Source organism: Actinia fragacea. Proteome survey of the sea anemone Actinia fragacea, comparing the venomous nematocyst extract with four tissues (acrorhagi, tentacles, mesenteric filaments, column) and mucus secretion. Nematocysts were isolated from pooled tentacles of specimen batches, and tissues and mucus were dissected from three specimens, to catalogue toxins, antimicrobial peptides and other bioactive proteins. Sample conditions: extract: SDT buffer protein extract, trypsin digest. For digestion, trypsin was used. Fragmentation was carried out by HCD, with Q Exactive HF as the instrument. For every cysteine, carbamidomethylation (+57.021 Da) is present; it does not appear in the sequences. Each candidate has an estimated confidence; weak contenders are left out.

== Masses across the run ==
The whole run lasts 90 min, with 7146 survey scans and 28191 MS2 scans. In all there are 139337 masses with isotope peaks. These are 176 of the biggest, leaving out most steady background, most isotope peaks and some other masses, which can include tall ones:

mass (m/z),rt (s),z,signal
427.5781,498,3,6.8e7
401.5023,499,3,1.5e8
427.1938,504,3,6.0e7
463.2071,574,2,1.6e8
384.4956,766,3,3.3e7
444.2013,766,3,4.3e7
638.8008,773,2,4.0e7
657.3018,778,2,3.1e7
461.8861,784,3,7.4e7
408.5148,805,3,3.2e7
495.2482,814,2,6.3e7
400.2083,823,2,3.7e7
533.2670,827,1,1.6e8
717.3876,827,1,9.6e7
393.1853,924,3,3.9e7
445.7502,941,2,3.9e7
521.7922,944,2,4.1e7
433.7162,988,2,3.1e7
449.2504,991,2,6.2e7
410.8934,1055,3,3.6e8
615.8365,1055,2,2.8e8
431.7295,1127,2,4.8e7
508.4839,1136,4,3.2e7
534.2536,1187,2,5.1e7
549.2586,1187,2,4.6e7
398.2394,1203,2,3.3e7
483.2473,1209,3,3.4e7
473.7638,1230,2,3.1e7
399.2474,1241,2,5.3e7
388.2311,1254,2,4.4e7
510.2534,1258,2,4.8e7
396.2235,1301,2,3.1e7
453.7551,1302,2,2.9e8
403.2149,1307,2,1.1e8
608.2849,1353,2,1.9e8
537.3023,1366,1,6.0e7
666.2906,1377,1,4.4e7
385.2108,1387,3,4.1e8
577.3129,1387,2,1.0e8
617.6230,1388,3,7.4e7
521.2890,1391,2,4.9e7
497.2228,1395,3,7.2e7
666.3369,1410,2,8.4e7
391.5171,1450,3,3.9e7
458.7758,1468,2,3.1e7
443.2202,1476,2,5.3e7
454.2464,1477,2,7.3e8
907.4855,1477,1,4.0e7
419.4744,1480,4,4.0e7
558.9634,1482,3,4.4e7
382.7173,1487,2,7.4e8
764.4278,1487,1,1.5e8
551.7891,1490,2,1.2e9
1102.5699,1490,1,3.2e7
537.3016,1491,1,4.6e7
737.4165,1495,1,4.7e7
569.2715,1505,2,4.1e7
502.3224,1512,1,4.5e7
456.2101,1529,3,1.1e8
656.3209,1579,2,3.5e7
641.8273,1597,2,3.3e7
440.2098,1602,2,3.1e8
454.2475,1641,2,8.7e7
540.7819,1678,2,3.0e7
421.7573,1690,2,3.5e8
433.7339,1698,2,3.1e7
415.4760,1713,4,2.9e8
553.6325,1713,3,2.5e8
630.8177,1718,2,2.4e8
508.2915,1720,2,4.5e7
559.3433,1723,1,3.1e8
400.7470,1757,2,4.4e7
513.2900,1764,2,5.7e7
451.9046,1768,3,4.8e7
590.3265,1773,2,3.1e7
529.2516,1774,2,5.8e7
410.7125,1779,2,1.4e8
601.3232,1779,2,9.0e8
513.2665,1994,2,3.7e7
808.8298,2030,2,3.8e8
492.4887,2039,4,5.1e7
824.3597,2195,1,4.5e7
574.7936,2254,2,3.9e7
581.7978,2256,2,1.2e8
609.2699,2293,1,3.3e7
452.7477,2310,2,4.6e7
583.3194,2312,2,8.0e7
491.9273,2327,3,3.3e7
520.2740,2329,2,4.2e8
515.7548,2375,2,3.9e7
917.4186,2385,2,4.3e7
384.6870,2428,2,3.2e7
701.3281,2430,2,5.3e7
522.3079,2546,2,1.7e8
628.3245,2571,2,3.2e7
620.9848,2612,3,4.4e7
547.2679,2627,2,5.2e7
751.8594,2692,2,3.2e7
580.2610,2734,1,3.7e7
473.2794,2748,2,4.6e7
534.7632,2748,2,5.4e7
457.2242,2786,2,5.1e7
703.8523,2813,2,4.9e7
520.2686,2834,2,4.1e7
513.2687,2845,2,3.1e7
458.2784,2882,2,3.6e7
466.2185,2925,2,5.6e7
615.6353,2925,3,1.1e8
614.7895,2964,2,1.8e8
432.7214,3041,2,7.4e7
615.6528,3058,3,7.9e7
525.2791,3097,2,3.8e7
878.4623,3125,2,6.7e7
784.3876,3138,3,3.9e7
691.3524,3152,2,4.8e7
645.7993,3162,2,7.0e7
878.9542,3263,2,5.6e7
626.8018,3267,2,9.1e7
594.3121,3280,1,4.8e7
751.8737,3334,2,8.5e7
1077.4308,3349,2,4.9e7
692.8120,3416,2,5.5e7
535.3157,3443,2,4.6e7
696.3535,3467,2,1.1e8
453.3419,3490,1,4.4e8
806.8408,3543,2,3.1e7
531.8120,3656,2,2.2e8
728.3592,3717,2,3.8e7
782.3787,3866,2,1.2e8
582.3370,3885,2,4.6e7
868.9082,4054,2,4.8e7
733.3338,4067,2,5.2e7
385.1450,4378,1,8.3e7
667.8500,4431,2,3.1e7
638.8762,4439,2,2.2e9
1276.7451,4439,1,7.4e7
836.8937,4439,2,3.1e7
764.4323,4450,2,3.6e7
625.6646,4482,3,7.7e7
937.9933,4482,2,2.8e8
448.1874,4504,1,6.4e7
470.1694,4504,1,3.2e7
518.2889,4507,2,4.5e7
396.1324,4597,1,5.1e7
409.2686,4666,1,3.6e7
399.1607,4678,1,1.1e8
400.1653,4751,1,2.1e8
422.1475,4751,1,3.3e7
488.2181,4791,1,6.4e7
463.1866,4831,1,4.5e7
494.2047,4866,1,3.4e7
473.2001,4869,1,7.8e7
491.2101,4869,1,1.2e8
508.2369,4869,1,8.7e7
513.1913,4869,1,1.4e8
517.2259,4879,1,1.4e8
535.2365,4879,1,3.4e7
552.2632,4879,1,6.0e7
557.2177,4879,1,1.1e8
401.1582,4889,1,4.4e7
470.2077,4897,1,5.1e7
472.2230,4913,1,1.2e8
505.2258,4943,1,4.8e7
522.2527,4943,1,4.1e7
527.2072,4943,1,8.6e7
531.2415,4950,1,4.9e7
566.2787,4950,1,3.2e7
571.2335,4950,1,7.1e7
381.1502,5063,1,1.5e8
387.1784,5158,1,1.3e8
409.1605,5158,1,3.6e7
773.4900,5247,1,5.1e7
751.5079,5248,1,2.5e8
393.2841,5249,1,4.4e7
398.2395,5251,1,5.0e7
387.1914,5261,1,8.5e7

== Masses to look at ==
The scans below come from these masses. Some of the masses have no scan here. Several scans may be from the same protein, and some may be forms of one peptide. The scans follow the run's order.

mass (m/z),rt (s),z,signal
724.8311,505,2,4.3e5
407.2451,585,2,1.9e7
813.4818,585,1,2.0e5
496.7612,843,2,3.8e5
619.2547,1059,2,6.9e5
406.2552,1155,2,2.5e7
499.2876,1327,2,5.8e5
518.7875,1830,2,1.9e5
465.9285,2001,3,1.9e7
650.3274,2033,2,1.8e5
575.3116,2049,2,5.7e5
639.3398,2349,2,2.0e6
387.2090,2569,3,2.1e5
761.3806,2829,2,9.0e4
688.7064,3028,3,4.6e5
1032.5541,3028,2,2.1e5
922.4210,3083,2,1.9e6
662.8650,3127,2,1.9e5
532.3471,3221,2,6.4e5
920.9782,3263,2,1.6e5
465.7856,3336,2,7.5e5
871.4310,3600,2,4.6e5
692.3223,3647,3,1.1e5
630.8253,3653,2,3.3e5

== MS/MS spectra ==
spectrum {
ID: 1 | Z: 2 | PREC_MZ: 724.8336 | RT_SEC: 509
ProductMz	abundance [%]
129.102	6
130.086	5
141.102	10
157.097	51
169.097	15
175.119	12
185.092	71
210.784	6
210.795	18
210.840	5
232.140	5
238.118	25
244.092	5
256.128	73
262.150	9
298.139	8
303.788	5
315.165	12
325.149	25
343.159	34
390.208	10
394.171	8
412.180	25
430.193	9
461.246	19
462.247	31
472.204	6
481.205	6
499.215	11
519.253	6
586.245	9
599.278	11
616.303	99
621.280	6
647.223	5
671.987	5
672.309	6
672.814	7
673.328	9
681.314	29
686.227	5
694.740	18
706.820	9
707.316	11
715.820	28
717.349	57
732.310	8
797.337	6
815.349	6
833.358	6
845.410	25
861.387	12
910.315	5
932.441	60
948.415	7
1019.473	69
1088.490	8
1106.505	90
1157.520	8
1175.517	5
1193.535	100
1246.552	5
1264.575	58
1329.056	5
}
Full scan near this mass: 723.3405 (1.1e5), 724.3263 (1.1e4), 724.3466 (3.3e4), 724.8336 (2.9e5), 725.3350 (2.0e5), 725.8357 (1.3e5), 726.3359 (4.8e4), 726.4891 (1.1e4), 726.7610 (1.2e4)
Interpretation: SPASSSSQTPEQSR
Reliability: very high
Alternative assignments: none
Peak labels: 141.10 = int(PA-CO), 157.10 = a2, 169.10 = int(PA), 175.12 = y1, 185.09 = b2, 238.12 = b3-H2O, 256.13 = b3, 262.15 = y2, 315.17 = a4, 325.15 = b4-H2O, 343.16 = b4, 390.21 = y3, 412.18 = b5-H2O, 430.19 = b5, 499.22 = b6-H2O, 519.25 = y4, 586.25 = b7-H2O, 599.28 = y5-NH3, 616.30 = y5, 672.31 = y13-H2O^2, 672.81 = y13-H2O^2 13C, 681.31 = y13^2, 715.82 = parent-H2O^2, 717.35 = y6, 732.31 = b8, 815.35 = b9-H2O, 833.36 = b9, 845.41 = y7, 932.44 = y8, 1019.47 = y9, 1088.49 = y10-H2O, 1106.51 = y10, 1175.52 = y11-H2O, 1193.54 = y11, 1246.55 = y12-H2O, 1264.58 = y12

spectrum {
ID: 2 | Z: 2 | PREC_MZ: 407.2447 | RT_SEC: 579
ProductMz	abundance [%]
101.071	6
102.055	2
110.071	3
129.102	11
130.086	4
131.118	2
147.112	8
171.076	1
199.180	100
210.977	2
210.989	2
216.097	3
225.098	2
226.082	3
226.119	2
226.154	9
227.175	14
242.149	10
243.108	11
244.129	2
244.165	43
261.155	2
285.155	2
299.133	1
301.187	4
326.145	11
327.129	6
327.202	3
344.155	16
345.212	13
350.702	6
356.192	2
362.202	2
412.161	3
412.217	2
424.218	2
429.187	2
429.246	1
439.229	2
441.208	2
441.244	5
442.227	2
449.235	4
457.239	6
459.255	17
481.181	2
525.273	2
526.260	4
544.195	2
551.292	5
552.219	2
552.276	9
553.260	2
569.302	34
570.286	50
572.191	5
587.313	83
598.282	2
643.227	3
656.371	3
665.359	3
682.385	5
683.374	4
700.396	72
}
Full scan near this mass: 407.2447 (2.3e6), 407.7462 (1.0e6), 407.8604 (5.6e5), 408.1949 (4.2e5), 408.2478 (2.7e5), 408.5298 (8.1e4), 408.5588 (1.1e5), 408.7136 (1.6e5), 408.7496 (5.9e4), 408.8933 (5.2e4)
Interpretation: IIQNTPK
Reliability: very high
Alternative assignments: none
Peak labels: 101.07 = imm(Q), 129.10 = y1-H2O, 130.09 = y1-NH3, 147.11 = y1, 199.18 = a2, 216.10 = int(NT), 226.15 = y2-H2O, 227.18 = b2, 242.15 = int(IQ), 243.11 = int(QN), 244.17 = y2, 285.16 = y5-H2O^2, 326.15 = int(QNT-H2O), 327.20 = y3-H2O, 344.16 = int(QNT), 345.21 = y3, 350.70 = y6^2, 356.19 = int(IQN), 441.21 = int(QNTP), 441.24 = y4-H2O, 442.23 = y4-NH3, 457.24 = int(IQNT), 459.26 = y4, 569.30 = y5-H2O, 570.29 = y5-NH3, 587.31 = y5, 682.39 = y6-H2O, 683.37 = y6-NH3, 700.40 = y6

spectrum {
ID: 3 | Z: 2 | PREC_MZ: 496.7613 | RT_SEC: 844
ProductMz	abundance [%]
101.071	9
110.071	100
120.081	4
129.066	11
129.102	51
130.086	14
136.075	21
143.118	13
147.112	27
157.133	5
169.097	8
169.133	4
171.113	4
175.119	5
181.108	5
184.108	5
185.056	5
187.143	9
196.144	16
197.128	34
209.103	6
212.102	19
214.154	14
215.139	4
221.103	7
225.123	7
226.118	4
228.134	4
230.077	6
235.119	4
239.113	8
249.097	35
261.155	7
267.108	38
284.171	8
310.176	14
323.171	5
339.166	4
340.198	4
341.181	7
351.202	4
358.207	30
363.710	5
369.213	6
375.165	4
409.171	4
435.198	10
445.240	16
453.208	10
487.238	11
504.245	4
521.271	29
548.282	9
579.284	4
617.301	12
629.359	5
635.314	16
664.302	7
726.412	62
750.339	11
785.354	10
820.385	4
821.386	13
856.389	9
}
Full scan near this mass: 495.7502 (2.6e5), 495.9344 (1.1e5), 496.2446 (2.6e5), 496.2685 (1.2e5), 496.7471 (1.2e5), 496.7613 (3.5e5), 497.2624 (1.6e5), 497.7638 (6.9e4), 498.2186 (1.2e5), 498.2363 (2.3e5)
Interpretation: [Acetyl]-SHPAISPNK
Reliability: very high
Alternative assignments: none
Peak labels: 110.07 = imm(H), 129.10 = y1-H2O, 130.09 = y1-NH3, 147.11 = y1, 169.10 = int(PA), 184.11 = int(PN-CO), 212.10 = int(PN), 235.12 = int(HP), 239.11 = a2, 249.10 = b2-H2O, 261.16 = y2, 267.11 = b2, 340.20 = y3-H2O, 341.18 = y3-NH3, 358.21 = y3, 363.71 = y7^2, 369.21 = int(PAIS), 435.20 = b4, 445.24 = y4, 548.28 = b5, 617.30 = b6-H2O, 629.36 = y6, 635.31 = b6, 726.41 = y7

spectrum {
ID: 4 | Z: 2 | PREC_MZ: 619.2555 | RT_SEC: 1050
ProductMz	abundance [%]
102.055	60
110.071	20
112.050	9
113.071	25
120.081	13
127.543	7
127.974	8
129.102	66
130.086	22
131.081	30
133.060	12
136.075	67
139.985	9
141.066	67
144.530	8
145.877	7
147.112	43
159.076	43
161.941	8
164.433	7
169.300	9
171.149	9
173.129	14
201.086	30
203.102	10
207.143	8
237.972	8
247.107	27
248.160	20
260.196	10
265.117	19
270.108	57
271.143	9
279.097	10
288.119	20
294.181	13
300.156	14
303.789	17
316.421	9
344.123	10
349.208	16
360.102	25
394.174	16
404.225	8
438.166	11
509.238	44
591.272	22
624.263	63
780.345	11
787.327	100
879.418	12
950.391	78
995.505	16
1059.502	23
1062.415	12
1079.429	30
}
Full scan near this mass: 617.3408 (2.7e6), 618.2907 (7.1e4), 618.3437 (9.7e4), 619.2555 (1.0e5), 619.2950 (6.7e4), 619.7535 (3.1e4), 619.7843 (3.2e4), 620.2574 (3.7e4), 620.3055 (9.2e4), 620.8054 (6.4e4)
Interpretation: GTEYYDCTTK
Reliability: very high
Alternative assignments: none
Peak labels: 102.06 = imm(E), 129.10 = y1-H2O, 130.09 = y1-NH3, 131.08 = a2, 136.08 = imm(Y), 141.07 = b2-H2O, 147.11 = y1, 159.08 = b2, 203.10 = int(TT), 248.16 = y2, 270.11 = b3-H2O, 279.10 = int(YD), 288.12 = b3, 349.21 = y3, 509.24 = y4, 624.26 = y5, 787.33 = y6, 950.39 = y7, 1062.42 = y8-NH3, 1079.43 = y8

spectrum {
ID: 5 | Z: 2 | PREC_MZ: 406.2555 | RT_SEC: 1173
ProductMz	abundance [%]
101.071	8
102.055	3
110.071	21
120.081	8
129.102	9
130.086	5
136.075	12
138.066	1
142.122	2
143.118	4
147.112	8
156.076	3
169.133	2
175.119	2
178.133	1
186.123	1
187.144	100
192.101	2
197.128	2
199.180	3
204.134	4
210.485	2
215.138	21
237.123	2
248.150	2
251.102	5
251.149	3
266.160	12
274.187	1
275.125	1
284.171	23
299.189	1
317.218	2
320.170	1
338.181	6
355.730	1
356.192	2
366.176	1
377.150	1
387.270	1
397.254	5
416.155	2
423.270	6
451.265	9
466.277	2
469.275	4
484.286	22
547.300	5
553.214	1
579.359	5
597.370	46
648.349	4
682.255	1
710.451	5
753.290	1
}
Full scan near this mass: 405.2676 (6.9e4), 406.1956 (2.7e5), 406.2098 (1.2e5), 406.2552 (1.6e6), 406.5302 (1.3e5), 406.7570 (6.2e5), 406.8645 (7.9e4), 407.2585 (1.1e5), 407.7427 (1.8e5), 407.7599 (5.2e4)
Interpretation: TLLSIHK
Reliability: very low
Alternative assignments: TLISIHK - very low; TLLSLHK - very low
Peak labels, taking the likeliest candidate: 110.07 = imm(H), 129.10 = y1-H2O, 130.09 = y1-NH3, 147.11 = y1, 187.14 = a2, 197.13 = b2-H2O, 215.14 = b2, 251.15 = int(IH), 266.16 = y2-H2O, 284.17 = y2, 299.19 = y5^2, 320.17 = int(SIH-H2O), 338.18 = int(SIH), 355.73 = y6^2, 397.25 = y3, 451.27 = int(LSIH), 466.28 = y4-H2O, 484.29 = y4, 579.36 = y5-H2O, 597.37 = y5, 710.45 = y6

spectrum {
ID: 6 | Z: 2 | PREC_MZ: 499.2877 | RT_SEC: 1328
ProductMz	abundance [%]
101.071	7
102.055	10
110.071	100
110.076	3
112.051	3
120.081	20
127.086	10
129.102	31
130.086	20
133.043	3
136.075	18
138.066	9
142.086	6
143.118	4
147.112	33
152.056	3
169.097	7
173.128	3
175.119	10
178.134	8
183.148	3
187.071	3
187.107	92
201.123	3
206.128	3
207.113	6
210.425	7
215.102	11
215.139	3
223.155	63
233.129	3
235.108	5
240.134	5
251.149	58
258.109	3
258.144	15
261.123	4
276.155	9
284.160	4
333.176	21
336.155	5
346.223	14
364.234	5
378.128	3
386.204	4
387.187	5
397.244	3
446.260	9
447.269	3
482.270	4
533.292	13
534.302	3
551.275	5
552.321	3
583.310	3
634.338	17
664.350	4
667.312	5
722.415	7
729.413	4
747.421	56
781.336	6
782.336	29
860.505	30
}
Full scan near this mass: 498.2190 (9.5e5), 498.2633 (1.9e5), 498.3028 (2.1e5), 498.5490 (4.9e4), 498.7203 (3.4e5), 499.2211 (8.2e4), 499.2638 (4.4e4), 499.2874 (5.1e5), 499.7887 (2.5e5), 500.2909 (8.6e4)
Interpretation: HLLTSLGEK
Reliability: very high
Alternative assignments: none
Peak labels: 102.06 = imm(E), 110.07 = imm(H), 129.10 = y1-H2O, 130.09 = y1-NH3, 147.11 = y1, 173.13 = int(SL-CO), 187.07 = int(GE), 201.12 = int(SL), 215.14 = int(LT), 223.16 = a2, 251.15 = b2, 258.14 = y2-H2O, 276.16 = y2, 333.18 = y3, 346.22 = b3-H2O, 364.23 = b3, 387.19 = int(SLGE), 446.26 = y4, 447.27 = b4-H2O, 533.29 = y5, 534.30 = b5-H2O, 634.34 = y6, 722.42 = b7, 729.41 = y7-H2O, 747.42 = y7, 860.51 = y8

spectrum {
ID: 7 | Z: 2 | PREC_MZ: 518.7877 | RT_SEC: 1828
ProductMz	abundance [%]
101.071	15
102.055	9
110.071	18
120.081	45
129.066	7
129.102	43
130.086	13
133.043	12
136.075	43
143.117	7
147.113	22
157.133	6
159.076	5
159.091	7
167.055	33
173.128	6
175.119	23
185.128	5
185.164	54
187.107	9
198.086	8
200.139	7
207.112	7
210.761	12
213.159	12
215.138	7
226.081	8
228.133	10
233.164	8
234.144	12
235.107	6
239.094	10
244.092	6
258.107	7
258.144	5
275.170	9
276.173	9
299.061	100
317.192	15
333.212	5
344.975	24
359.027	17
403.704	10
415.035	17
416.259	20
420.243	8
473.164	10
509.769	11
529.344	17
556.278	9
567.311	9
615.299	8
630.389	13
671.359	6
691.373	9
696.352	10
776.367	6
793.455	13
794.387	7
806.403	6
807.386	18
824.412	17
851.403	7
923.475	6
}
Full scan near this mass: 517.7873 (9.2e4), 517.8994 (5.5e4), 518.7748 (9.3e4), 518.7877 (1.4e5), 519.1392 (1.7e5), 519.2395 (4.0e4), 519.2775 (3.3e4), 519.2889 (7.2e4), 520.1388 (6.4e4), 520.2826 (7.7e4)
Interpretation: LVQEFSVSK
Reliability: very high
Alternative assignments: none
Peak labels: 101.07 = imm(Q), 102.06 = imm(E), 120.08 = imm(F), 129.10 = y1-H2O, 130.09 = y1-NH3, 147.11 = y1, 185.16 = a2, 213.16 = b2, 234.14 = y2, 333.21 = y3, 403.70 = y7-H2O^2, 420.24 = y4, 567.31 = y5, 696.35 = y6, 806.40 = y7-H2O, 807.39 = y7-NH3, 824.41 = y7, 923.48 = y8

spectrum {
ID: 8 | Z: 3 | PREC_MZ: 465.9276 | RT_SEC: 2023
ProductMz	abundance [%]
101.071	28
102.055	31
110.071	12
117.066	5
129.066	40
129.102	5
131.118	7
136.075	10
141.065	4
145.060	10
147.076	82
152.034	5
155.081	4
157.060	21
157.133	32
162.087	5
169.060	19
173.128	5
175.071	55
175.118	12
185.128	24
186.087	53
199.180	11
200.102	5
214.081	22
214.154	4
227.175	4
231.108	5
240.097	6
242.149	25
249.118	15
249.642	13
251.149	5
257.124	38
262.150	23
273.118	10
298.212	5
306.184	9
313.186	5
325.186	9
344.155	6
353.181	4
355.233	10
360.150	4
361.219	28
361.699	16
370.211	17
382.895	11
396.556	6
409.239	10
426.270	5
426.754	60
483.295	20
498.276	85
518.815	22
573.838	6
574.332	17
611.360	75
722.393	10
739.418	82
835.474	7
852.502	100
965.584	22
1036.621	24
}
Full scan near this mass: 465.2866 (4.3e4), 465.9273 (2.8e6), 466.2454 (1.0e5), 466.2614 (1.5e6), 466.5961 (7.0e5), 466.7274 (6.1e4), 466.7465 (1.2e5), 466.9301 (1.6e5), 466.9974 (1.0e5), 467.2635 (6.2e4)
Interpretation: IQLQQQQQQPR picked at isotope +1
Reliability: very low
Alternative assignments: none
Peak labels: 101.07 = imm(Q), 175.12 = y1, 214.15 = a2, 242.15 = b2, 355.23 = b3, 483.30 = b4, 611.36 = b5, 722.39 = b6-NH3, 739.42 = b6

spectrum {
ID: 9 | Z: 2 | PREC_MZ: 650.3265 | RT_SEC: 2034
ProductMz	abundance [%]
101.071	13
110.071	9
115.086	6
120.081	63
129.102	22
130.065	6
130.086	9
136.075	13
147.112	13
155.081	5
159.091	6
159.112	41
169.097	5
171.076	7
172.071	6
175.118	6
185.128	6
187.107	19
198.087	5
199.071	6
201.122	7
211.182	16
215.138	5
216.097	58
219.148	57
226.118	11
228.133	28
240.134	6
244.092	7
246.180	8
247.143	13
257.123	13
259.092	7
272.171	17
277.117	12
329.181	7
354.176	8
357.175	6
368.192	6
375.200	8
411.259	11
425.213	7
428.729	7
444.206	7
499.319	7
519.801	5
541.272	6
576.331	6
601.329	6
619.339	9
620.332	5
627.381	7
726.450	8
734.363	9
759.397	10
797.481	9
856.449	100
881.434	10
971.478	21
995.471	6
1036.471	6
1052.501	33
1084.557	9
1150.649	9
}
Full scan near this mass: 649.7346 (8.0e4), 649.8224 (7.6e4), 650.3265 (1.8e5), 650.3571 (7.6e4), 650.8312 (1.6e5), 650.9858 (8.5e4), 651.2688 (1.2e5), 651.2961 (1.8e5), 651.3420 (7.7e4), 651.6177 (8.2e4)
Interpretation: TNLDPSASIEPR
Reliability: high
Alternative assignments: none
Peak labels: 175.12 = y1, 198.09 = b2-H2O, 199.07 = b2-NH3, 216.10 = b2, 272.17 = y2, 329.18 = b3, 428.73 = y8^2, 444.21 = b4, 601.33 = y5, 759.40 = y7, 856.45 = y8, 881.43 = b9-H2O, 971.48 = y9, 1084.56 = y10

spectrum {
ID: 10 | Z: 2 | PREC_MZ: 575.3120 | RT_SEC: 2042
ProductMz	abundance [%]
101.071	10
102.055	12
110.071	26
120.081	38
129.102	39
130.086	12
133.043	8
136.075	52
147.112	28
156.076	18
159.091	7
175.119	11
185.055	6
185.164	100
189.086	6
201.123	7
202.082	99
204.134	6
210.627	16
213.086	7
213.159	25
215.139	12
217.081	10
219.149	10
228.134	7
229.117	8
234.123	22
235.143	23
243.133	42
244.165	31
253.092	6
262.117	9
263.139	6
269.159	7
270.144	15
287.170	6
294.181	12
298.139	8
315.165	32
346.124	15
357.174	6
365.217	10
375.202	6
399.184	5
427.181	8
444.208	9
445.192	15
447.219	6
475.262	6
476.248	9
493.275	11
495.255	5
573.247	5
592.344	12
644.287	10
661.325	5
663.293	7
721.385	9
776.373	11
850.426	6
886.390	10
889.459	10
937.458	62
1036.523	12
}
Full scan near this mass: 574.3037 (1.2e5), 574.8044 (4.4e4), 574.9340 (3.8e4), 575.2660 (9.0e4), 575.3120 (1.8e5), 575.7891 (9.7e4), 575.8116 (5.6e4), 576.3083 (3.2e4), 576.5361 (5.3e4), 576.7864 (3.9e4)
Interpretation: IVSEEVQAFK
Reliability: very high
Alternative assignments: none
Peak labels: 101.07 = imm(Q), 102.06 = imm(E), 120.08 = imm(F), 129.10 = y1-H2O, 130.09 = y1-NH3, 147.11 = y1, 185.16 = a2, 213.16 = b2, 294.18 = y2, 346.12 = int(SEE), 357.17 = int(EVQ), 365.22 = y3, 445.19 = int(VSEE), 475.26 = y4-H2O, 476.25 = y4-NH3, 493.28 = y4, 592.34 = y5, 721.39 = y6, 850.43 = y7, 937.46 = y8, 1036.52 = y9

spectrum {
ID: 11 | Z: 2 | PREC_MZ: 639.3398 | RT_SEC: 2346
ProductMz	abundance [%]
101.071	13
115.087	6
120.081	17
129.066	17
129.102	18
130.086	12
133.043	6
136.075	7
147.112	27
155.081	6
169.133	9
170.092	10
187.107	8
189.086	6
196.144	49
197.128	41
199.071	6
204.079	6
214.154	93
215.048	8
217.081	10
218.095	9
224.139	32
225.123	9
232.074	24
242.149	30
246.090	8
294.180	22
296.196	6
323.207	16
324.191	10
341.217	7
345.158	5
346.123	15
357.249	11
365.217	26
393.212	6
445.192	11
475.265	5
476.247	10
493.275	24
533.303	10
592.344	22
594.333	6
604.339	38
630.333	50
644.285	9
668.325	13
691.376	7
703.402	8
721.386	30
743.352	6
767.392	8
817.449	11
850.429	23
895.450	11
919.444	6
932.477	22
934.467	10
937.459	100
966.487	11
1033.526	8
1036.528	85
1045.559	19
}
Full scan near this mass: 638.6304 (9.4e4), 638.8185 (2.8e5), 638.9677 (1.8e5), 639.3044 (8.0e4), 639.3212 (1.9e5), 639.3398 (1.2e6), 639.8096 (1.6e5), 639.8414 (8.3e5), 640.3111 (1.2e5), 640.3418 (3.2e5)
Compared with scan 10, this peptide measures about 128.06 Da heavier. Recurring here: that scan's y2, y3, y4, y5, y6, y7, y8 and y9. Moved by the same mass: that scan's b2 to 341.22 (b3 here).
Interpretation: QIVSEEVQAFK
Reliability: very high
Alternative assignments: none
Peak labels: 101.07 = a1, 120.08 = imm(F), 129.10 = y1-H2O, 130.09 = y1-NH3, 147.11 = y1, 187.11 = int(VS), 189.09 = int(SE-CO), 199.07 = int(SE-H2O), 214.15 = a2, 217.08 = int(SE), 224.14 = b2-H2O, 225.12 = b2-NH3, 242.15 = b2, 294.18 = y2, 323.21 = b3-H2O, 324.19 = b3-NH3, 341.22 = b3, 346.12 = int(SEE), 365.22 = y3, 445.19 = int(VSEE), 475.27 = y4-H2O, 476.25 = y4-NH3, 493.28 = y4, 592.34 = y5, 630.33 = parent-H2O^2, 668.33 = b6-H2O, 721.39 = y6, 767.39 = b7-H2O, 850.43 = y7, 895.45 = b8-H2O, 919.44 = y8-H2O, 937.46 = y8, 966.49 = b9-H2O, 1036.53 = y9

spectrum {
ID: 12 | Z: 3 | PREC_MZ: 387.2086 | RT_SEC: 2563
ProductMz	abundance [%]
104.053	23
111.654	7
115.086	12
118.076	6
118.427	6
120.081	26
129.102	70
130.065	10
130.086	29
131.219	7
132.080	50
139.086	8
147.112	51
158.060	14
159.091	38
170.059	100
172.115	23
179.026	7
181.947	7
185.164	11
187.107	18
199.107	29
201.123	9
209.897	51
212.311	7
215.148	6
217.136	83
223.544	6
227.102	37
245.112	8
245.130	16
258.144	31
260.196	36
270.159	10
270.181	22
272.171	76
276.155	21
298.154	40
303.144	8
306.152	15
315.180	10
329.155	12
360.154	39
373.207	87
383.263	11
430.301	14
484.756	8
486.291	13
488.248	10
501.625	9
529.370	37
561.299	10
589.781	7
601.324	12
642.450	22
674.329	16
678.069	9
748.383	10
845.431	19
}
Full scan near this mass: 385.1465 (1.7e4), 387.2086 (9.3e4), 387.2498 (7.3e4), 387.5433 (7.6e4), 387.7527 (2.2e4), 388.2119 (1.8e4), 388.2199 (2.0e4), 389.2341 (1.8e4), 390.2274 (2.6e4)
Interpretation: WKPFDLPEK
Reliability: very high
Alternative assignments: none
Peak labels: 120.08 = imm(F), 129.10 = y1-H2O, 130.09 = y1-NH3, 147.11 = y1, 159.09 = imm(W), 187.11 = y3^2, 258.14 = y2-H2O, 276.16 = y2, 298.15 = b2-NH3, 315.18 = b2, 329.16 = b5-NH3^2, 360.15 = int(PFD), 373.21 = y3, 486.29 = y4, 488.25 = int(KPFD), 601.32 = y5, 674.33 = b5, 748.38 = y6, 845.43 = y7

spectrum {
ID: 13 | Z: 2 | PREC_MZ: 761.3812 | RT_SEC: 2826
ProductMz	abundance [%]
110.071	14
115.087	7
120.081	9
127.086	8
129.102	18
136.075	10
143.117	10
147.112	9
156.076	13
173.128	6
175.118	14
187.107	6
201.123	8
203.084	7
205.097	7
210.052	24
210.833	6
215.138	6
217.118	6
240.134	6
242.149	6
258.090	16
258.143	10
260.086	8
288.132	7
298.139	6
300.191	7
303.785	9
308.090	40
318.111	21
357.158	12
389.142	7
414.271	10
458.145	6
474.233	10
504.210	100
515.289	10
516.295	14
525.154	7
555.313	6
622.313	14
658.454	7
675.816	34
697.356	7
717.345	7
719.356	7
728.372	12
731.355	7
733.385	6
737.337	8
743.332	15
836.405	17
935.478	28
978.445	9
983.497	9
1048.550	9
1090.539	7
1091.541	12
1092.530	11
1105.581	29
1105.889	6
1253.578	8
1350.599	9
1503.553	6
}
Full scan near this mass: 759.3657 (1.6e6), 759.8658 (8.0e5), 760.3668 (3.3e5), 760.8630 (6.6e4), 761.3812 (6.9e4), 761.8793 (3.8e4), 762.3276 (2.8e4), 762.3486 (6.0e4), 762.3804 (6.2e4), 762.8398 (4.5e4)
Interpretation: AMDVGIVVDSSSSVR
Reliability: very high
Alternative assignments: none
Peak labels: 175.12 = y1, 203.08 = b2, 318.11 = b3, 622.31 = y6, 717.35 = y14-NH3^2, 737.34 = y7, 836.41 = y8, 935.48 = y9, 1048.55 = y10, 1105.58 = y11

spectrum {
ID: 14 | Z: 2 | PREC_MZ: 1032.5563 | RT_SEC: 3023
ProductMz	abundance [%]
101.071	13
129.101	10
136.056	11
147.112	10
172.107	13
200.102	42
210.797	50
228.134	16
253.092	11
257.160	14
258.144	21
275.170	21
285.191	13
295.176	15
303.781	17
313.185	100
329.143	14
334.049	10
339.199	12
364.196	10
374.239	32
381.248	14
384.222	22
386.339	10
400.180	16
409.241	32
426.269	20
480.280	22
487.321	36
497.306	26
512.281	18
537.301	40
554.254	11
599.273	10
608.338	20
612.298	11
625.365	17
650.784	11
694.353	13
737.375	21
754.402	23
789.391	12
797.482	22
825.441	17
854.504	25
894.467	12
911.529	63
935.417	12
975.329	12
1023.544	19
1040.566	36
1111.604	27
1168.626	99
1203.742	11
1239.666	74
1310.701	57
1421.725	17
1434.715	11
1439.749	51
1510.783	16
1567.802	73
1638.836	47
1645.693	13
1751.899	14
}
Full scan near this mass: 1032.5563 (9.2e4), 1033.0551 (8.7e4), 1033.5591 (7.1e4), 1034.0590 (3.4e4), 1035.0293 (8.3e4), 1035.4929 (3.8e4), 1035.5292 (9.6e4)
Interpretation: QALLAGAEAAGAEGGPNVIVQK
Reliability: very high
Alternative assignments: none
Peak labels: 101.07 = a1, 129.10 = y1-H2O, 147.11 = y1, 172.11 = a2, 200.10 = b2, 228.13 = int(VQ), 257.16 = y2-H2O, 258.14 = y2-NH3, 275.17 = y2, 285.19 = a3, 295.18 = b3-H2O, 313.19 = b3, 329.14 = int(AGAE), 374.24 = y3, 409.24 = b4-NH3, 426.27 = b4, 480.28 = b5-NH3, 487.32 = y4, 497.31 = b5, 537.30 = b6-NH3, 608.34 = b7-NH3, 625.37 = b7, 737.38 = b8-NH3, 754.40 = b8, 797.48 = y7, 825.44 = b9, 854.50 = y8, 911.53 = y9, 1023.54 = parent-H2O^2, 1040.57 = y10, 1111.60 = y11, 1168.63 = y12, 1239.67 = y13, 1310.70 = y14, 1421.73 = y15-H2O, 1439.75 = y15, 1510.78 = y16, 1567.80 = y17, 1638.84 = y18

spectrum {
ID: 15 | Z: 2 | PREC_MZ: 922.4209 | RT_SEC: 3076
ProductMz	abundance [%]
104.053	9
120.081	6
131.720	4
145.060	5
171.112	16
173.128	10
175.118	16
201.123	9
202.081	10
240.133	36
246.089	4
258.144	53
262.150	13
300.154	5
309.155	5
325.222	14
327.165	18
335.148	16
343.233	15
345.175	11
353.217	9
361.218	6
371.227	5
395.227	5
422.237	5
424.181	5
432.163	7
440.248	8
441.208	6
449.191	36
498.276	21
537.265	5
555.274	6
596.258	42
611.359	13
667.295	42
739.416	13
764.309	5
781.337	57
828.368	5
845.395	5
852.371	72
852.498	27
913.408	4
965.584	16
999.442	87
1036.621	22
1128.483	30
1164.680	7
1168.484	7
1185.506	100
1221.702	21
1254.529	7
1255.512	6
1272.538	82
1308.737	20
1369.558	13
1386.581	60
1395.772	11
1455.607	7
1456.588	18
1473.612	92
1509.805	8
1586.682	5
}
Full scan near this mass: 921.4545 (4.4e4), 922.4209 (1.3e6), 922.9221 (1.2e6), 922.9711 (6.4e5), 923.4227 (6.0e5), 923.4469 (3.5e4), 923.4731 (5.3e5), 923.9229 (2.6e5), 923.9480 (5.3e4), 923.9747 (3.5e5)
Interpretation: IGSLANSGEFSNAFNCR
Reliability: very high
Alternative assignments: none
Peak labels: 120.08 = imm(F), 171.11 = b2, 175.12 = y1, 240.13 = b3-H2O, 258.14 = b3, 335.15 = y2, 343.23 = a4, 353.22 = b4-H2O, 371.23 = b4, 432.16 = y3-NH3, 449.19 = y3, 596.26 = y4, 667.30 = y5, 764.31 = y6-NH3, 781.34 = y6, 828.37 = y15-H2O^2, 913.41 = parent-H2O^2, 1455.61 = y13-H2O, 1456.59 = y13-NH3, 1473.61 = y13, 1586.68 = y14

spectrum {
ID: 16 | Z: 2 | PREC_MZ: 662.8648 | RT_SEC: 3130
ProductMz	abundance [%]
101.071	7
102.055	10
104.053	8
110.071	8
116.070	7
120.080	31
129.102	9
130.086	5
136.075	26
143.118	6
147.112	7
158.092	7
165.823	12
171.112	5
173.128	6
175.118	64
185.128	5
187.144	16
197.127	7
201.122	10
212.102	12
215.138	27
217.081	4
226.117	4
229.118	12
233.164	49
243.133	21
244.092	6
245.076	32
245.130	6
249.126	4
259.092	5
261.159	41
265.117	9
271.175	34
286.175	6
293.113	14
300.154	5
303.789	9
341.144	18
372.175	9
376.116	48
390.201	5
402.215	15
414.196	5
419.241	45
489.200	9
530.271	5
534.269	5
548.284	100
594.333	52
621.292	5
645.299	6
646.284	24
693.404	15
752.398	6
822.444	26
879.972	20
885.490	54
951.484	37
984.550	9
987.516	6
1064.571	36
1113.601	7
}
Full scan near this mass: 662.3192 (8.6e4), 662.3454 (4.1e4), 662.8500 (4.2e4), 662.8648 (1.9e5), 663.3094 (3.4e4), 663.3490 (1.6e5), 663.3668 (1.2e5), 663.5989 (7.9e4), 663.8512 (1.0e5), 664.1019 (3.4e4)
Interpretation: LFIEEVPRPQP
Reliability: very high
Alternative assignments: none
Peak labels: 101.07 = imm(Q), 102.06 = imm(E), 116.07 = y1, 120.08 = imm(F), 226.12 = y2-H2O, 233.16 = a2, 261.16 = b2, 372.18 = int(IEE), 390.20 = int(FIE), 594.33 = y5, 693.40 = y6, 822.44 = y7, 951.48 = y8, 984.55 = b8, 1064.57 = y9

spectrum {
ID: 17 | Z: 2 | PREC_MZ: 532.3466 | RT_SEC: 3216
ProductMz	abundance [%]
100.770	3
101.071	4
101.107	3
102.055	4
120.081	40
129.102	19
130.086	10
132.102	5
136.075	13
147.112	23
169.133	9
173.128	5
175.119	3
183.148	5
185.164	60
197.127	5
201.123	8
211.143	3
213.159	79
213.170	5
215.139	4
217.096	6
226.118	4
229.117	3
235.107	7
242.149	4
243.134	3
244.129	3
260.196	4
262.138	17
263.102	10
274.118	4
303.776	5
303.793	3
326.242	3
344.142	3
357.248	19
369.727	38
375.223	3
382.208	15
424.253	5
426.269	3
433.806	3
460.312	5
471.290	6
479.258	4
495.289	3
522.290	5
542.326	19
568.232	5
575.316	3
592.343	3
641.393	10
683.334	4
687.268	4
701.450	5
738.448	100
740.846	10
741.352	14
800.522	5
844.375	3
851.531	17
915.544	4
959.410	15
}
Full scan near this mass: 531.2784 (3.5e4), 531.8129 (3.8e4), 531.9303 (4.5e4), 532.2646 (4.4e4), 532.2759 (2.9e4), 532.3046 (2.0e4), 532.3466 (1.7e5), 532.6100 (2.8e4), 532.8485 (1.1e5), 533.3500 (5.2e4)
Interpretation: LVIPVANPLK
Reliability: very high
Alternative assignments: none
Peak labels: 101.11 = imm(K), 129.10 = y1-H2O, 130.09 = y1-NH3, 147.11 = y1, 169.13 = int(PV-CO), 183.15 = int(IP-CO), 185.16 = a2, 197.13 = int(PV), 211.14 = int(IP), 213.16 = b2, 260.20 = y2, 326.24 = b3, 357.25 = y3, 369.73 = y7^2, 382.21 = int(PVAN), 426.27 = y8^2, 471.29 = y4, 479.26 = int(PVANP), 542.33 = y5, 592.34 = int(PVANPL), 641.39 = y6, 738.45 = y7, 851.53 = y8

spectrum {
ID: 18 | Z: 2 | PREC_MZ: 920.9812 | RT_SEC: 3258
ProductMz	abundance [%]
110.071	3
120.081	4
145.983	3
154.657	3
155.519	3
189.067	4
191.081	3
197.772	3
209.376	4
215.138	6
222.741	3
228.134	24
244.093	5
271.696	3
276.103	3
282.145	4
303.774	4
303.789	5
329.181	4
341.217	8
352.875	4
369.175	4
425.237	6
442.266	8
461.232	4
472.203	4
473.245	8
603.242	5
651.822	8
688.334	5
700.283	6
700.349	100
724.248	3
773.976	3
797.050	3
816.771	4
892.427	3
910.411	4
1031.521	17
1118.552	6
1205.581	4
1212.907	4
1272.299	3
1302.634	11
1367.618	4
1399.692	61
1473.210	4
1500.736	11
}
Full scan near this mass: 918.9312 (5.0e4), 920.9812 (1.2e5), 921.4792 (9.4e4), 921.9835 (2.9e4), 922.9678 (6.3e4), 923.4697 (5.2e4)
Interpretation: LNITPPSSPVFGGTPGSGR
Reliability: very high
Alternative assignments: none
Peak labels: 120.08 = imm(F), 215.14 = int(IT), 228.13 = b2, 282.15 = int(PPS), 329.18 = int(NIT), 341.22 = b3, 369.18 = int(PPSS), 425.24 = b4-NH3, 442.27 = b4, 473.25 = y5, 651.82 = y14^2, 688.33 = y8, 700.35 = y15^2, 1031.52 = y11, 1118.55 = y12, 1205.58 = y13, 1302.63 = y14, 1399.69 = y15, 1500.74 = y16

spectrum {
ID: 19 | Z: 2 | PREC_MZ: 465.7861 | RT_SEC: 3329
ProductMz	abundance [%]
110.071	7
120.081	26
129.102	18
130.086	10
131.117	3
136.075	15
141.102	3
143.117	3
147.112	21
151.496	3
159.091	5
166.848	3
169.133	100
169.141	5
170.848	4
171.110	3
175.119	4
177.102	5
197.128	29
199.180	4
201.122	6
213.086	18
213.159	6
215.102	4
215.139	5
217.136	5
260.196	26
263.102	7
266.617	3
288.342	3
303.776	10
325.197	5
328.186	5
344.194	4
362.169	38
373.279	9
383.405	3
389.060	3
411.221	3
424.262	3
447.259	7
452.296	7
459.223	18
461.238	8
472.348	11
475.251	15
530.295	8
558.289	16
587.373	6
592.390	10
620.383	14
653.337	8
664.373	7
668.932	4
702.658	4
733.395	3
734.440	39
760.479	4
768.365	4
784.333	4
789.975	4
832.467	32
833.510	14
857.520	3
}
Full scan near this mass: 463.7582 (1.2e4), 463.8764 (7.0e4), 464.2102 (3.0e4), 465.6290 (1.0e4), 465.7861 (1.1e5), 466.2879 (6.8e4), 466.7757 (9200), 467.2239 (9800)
Interpretation: PVFDVILK
Reliability: very high
Alternative assignments: none
Peak labels: 120.08 = imm(F), 129.10 = y1-H2O, 130.09 = y1-NH3, 147.11 = y1, 169.13 = a2, 197.13 = b2, 213.16 = int(VI), 215.10 = int(DV), 260.20 = y2, 263.10 = int(FD), 328.19 = int(DVI), 344.19 = b3, 362.17 = int(VFD), 373.28 = y3, 459.22 = b4, 461.24 = int(VFDV), 472.35 = y4, 475.25 = int(FDVI), 530.30 = a5, 558.29 = b5, 587.37 = y5, 734.44 = y6, 833.51 = y7

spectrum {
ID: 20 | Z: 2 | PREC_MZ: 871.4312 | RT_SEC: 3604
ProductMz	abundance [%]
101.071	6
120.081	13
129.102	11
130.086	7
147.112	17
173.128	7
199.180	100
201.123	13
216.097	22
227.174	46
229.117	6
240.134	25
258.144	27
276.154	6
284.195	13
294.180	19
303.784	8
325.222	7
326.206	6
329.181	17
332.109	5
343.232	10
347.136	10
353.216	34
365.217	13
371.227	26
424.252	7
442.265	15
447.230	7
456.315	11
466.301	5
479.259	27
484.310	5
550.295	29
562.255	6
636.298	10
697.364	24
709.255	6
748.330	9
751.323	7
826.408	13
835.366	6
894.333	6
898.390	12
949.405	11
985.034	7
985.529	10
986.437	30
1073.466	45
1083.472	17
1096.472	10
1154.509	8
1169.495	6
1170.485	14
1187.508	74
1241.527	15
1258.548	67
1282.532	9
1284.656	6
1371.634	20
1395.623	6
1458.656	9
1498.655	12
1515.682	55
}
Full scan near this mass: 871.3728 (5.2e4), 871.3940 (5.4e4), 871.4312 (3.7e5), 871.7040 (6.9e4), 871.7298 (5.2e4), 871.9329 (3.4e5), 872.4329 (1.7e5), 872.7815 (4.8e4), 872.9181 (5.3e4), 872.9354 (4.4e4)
Interpretation: IIGSLANSCEFANAFK
Reliability: very high
Alternative assignments: none
Peak labels: 120.08 = imm(F), 129.10 = y1-H2O, 130.09 = y1-NH3, 147.11 = y1, 173.13 = int(SL-CO), 199.18 = a2, 201.12 = int(SL), 227.17 = b2, 240.13 = int(IGS-H2O), 258.14 = int(IGS), 284.20 = b3, 294.18 = y2, 329.18 = int(GSLA), 343.23 = a4, 353.22 = b4-H2O, 365.22 = y3, 371.23 = b4, 456.32 = a5, 466.30 = b5-H2O, 479.26 = y4, 484.31 = b5, 550.30 = y5, 697.36 = y6, 826.41 = y7, 986.44 = y8, 1073.47 = y9, 1169.50 = y10-H2O, 1170.49 = y10-NH3, 1187.51 = y10, 1241.53 = y11-NH3, 1258.55 = y11, 1371.63 = y12, 1458.66 = y13, 1498.66 = y14-NH3, 1515.68 = y14

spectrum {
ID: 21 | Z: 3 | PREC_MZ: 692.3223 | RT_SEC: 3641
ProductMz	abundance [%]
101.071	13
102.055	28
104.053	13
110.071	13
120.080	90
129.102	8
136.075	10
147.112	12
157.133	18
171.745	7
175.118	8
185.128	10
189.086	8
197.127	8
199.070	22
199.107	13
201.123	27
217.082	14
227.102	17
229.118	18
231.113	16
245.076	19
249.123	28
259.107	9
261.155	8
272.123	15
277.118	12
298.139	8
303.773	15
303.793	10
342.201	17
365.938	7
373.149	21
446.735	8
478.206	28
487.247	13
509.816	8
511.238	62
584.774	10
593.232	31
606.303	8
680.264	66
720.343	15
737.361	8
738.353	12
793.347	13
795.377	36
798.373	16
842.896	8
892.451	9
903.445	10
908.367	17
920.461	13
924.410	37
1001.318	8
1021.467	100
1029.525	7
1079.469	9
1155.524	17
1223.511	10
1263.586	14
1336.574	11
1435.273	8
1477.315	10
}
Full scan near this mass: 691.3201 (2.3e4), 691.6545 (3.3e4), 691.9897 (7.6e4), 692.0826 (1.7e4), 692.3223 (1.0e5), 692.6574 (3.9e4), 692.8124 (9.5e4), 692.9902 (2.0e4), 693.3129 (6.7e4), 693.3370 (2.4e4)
Interpretation: EFNPLHLSVEDLSDGCGGK picked at isotope +1
Reliability: very high
Alternative assignments: none
Peak labels: 102.06 = a1, 110.07 = imm(H), 120.08 = imm(F), 129.10 = y1-H2O, 147.11 = y1, 249.12 = a2, 259.11 = b2-H2O, 261.16 = y3, 277.12 = b2, 373.15 = b3-H2O, 478.21 = y5, 593.23 = y6, 680.26 = y7, 720.34 = b6-H2O, 738.35 = b6, 793.35 = y8, 908.37 = y9, 920.46 = b8-H2O, 1223.51 = y12, 1263.59 = b11-H2O

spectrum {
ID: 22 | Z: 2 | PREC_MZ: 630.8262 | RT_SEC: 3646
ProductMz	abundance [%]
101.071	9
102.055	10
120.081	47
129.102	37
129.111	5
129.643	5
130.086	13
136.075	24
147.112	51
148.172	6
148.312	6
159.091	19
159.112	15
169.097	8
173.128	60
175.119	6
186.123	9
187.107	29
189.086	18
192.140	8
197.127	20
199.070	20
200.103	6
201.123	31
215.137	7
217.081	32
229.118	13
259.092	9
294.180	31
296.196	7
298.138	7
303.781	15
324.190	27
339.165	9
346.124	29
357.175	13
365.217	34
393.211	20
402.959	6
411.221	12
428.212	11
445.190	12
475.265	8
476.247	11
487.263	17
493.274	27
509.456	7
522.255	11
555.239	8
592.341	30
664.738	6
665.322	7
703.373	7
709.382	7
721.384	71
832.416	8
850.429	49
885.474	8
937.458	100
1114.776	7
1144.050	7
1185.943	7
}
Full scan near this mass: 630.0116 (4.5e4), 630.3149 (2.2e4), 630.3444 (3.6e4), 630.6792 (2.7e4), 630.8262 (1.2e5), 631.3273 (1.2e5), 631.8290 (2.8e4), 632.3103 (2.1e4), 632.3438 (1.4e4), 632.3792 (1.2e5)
Compared with scan 11, the neutral mass is about 17.03 Da lighter. The peaks in common include scan 11's y1, y2, y3, y4, y5, y6, y7 and y8. Moved by the same mass: that scan's b3 to 324.19.
Interpretation: [Gln->pyro-Glu]-QIVSEEVQAFK
Reliability: very high
Alternative assignments: none
Peak labels: 101.07 = imm(Q), 102.06 = imm(E), 120.08 = imm(F), 129.10 = y1-H2O, 130.09 = y1-NH3, 147.11 = y1, 159.11 = int(VS-CO), 169.10 = int(VS-H2O), 187.11 = int(VS), 189.09 = int(SE-CO), 197.13 = a2, 199.07 = int(SE-H2O), 200.10 = int(QA), 201.12 = int(EV-CO), 217.08 = int(SE), 229.12 = int(EV), 259.09 = int(EE), 294.18 = y2, 296.20 = a3, 324.19 = b3, 339.17 = int(EVQ-H2O), 346.12 = int(SEE), 357.18 = int(EVQ), 365.22 = y3, 393.21 = b4-H2O, 411.22 = b4, 428.21 = int(EVQA), 445.19 = int(VSEE), 475.27 = y4-H2O, 476.25 = y4-NH3, 493.27 = y4, 522.26 = b5-H2O, 592.34 = y5, 703.37 = y6-H2O, 721.38 = y6, 832.42 = y7-H2O, 850.43 = y7, 937.46 = y8

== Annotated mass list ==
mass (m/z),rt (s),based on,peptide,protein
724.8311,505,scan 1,SPASSSSQTPEQSR,Lamin-A-like isoform X2 (A0A6P8IXY5)
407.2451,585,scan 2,IIQNTPK,Endothelin-converting enzyme 1-like (A0A6P8HMF6)
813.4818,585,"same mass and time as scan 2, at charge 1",IIQNTPK,Endothelin-converting enzyme 1-like (A0A6P8HMF6)
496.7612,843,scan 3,[Acetyl]-SHPAISPNK,Protein SET-like (A0A6P8IW64)
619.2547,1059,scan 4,GTEYYDCTTK,Metalloendopeptidase (A0A6P8HIK1)
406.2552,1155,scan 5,TLLSIHK (I or L uncertain),Endothelin-converting enzyme 1-like (A0A6P8HMF6)
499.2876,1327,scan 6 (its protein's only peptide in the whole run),HLLTSLGEK,Myosin-2 essential light chain-like (A0A6P8IXX1) (rests on one peptide)
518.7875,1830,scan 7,LVQEFSVSK,Coadhesin-like (A0A6P8I3W4)
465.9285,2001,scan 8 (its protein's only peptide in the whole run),IQLQQQQQQPR picked at isotope +1 (only a guess),"Nuclear pore complex protein Nup214-like isoform X1 (A0A6P8I8Y9), if the peptide is right (rests on one peptide)"
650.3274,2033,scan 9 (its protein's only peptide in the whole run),TNLDPSASIEPR,Nuclear pore complex protein Nup214-like isoform X1 (A0A6P8I8Y9) (rests on one peptide)
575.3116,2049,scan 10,IVSEEVQAFK,Endothelin-converting enzyme 1-like (A0A6P8HMF6)
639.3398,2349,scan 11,QIVSEEVQAFK,Endothelin-converting enzyme 1-like (A0A6P8HMF6)
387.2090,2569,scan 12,WKPFDLPEK,"Homogentisate 1,2-dioxygenase (A0A6P8IQS8)"
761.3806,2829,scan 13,AMDVGIVVDSSSSVR,Coadhesin-like (A0A6P8I3W4)
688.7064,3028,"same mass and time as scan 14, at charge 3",QALLAGAEAAGAEGGPNVIVQK,Rho GDP-dissociation inhibitor 3 (A0A6P8HUR1)
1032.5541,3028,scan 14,QALLAGAEAAGAEGGPNVIVQK,Rho GDP-dissociation inhibitor 3 (A0A6P8HUR1)
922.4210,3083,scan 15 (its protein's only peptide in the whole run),IGSLANSGEFSNAFNCR,Endothelin-converting enzyme 1-like isoform X1 (A0A6P8I8C6) (rests on one peptide)
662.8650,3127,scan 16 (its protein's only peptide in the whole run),LFIEEVPRPQP,a variant or close relative of Uncharacterized protein LOC116307040 (A0A6P8J0M6) (rests on one peptide)
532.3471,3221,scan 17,LVIPVANPLK,Integrin alpha-6-like isoform X1 (A0A6P8IBG7)
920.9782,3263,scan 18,LNITPPSSPVFGGTPGSGR,Lamin-A-like isoform X2 (A0A6P8IXY5)
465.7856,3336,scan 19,PVFDVILK,Metalloendopeptidase (A0A6P8HIK1)
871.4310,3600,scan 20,IIGSLANSCEFANAFK,Endothelin-converting enzyme 1-like (A0A6P8HMF6)
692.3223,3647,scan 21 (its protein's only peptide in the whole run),EFNPLHLSVEDLSDGCGGK picked at isotope +1,Protein BOLA2-like (A0A6P8HG30) (rests on one peptide)
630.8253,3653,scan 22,[Gln->pyro-Glu]-QIVSEEVQAFK,Endothelin-converting enzyme 1-like (A0A6P8HMF6)

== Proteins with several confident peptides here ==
- Scans 1 and 18: 2 peptides of Lamin-A-like isoform X2 (LOC116306100, A0A6P8IXY5, Actinia tenebrosa). These scans cover residues 7-20 and 395-413 of its 573 residues.
- Scans 2, 5, 10, 11, 20 and 22: 5 peptides of Endothelin-converting enzyme 1-like (LOC116293591, A0A6P8HMF6, Actinia tenebrosa). These scans cover residues 206-212, 355-361, 441-451 and 704-719 of its 742 residues.
- Scans 4 and 19: 2 peptides of Metalloendopeptidase (LOC116289599, A0A6P8HIK1, Actinia tenebrosa). These scans cover residues 65-74 and 103-110 of its 453 residues.
- Scans 7 and 13: 2 peptides of Coadhesin-like (LOC116295811, A0A6P8I3W4, Actinia tenebrosa). These scans cover residues 230-244 and 258-266 of its 422 residues.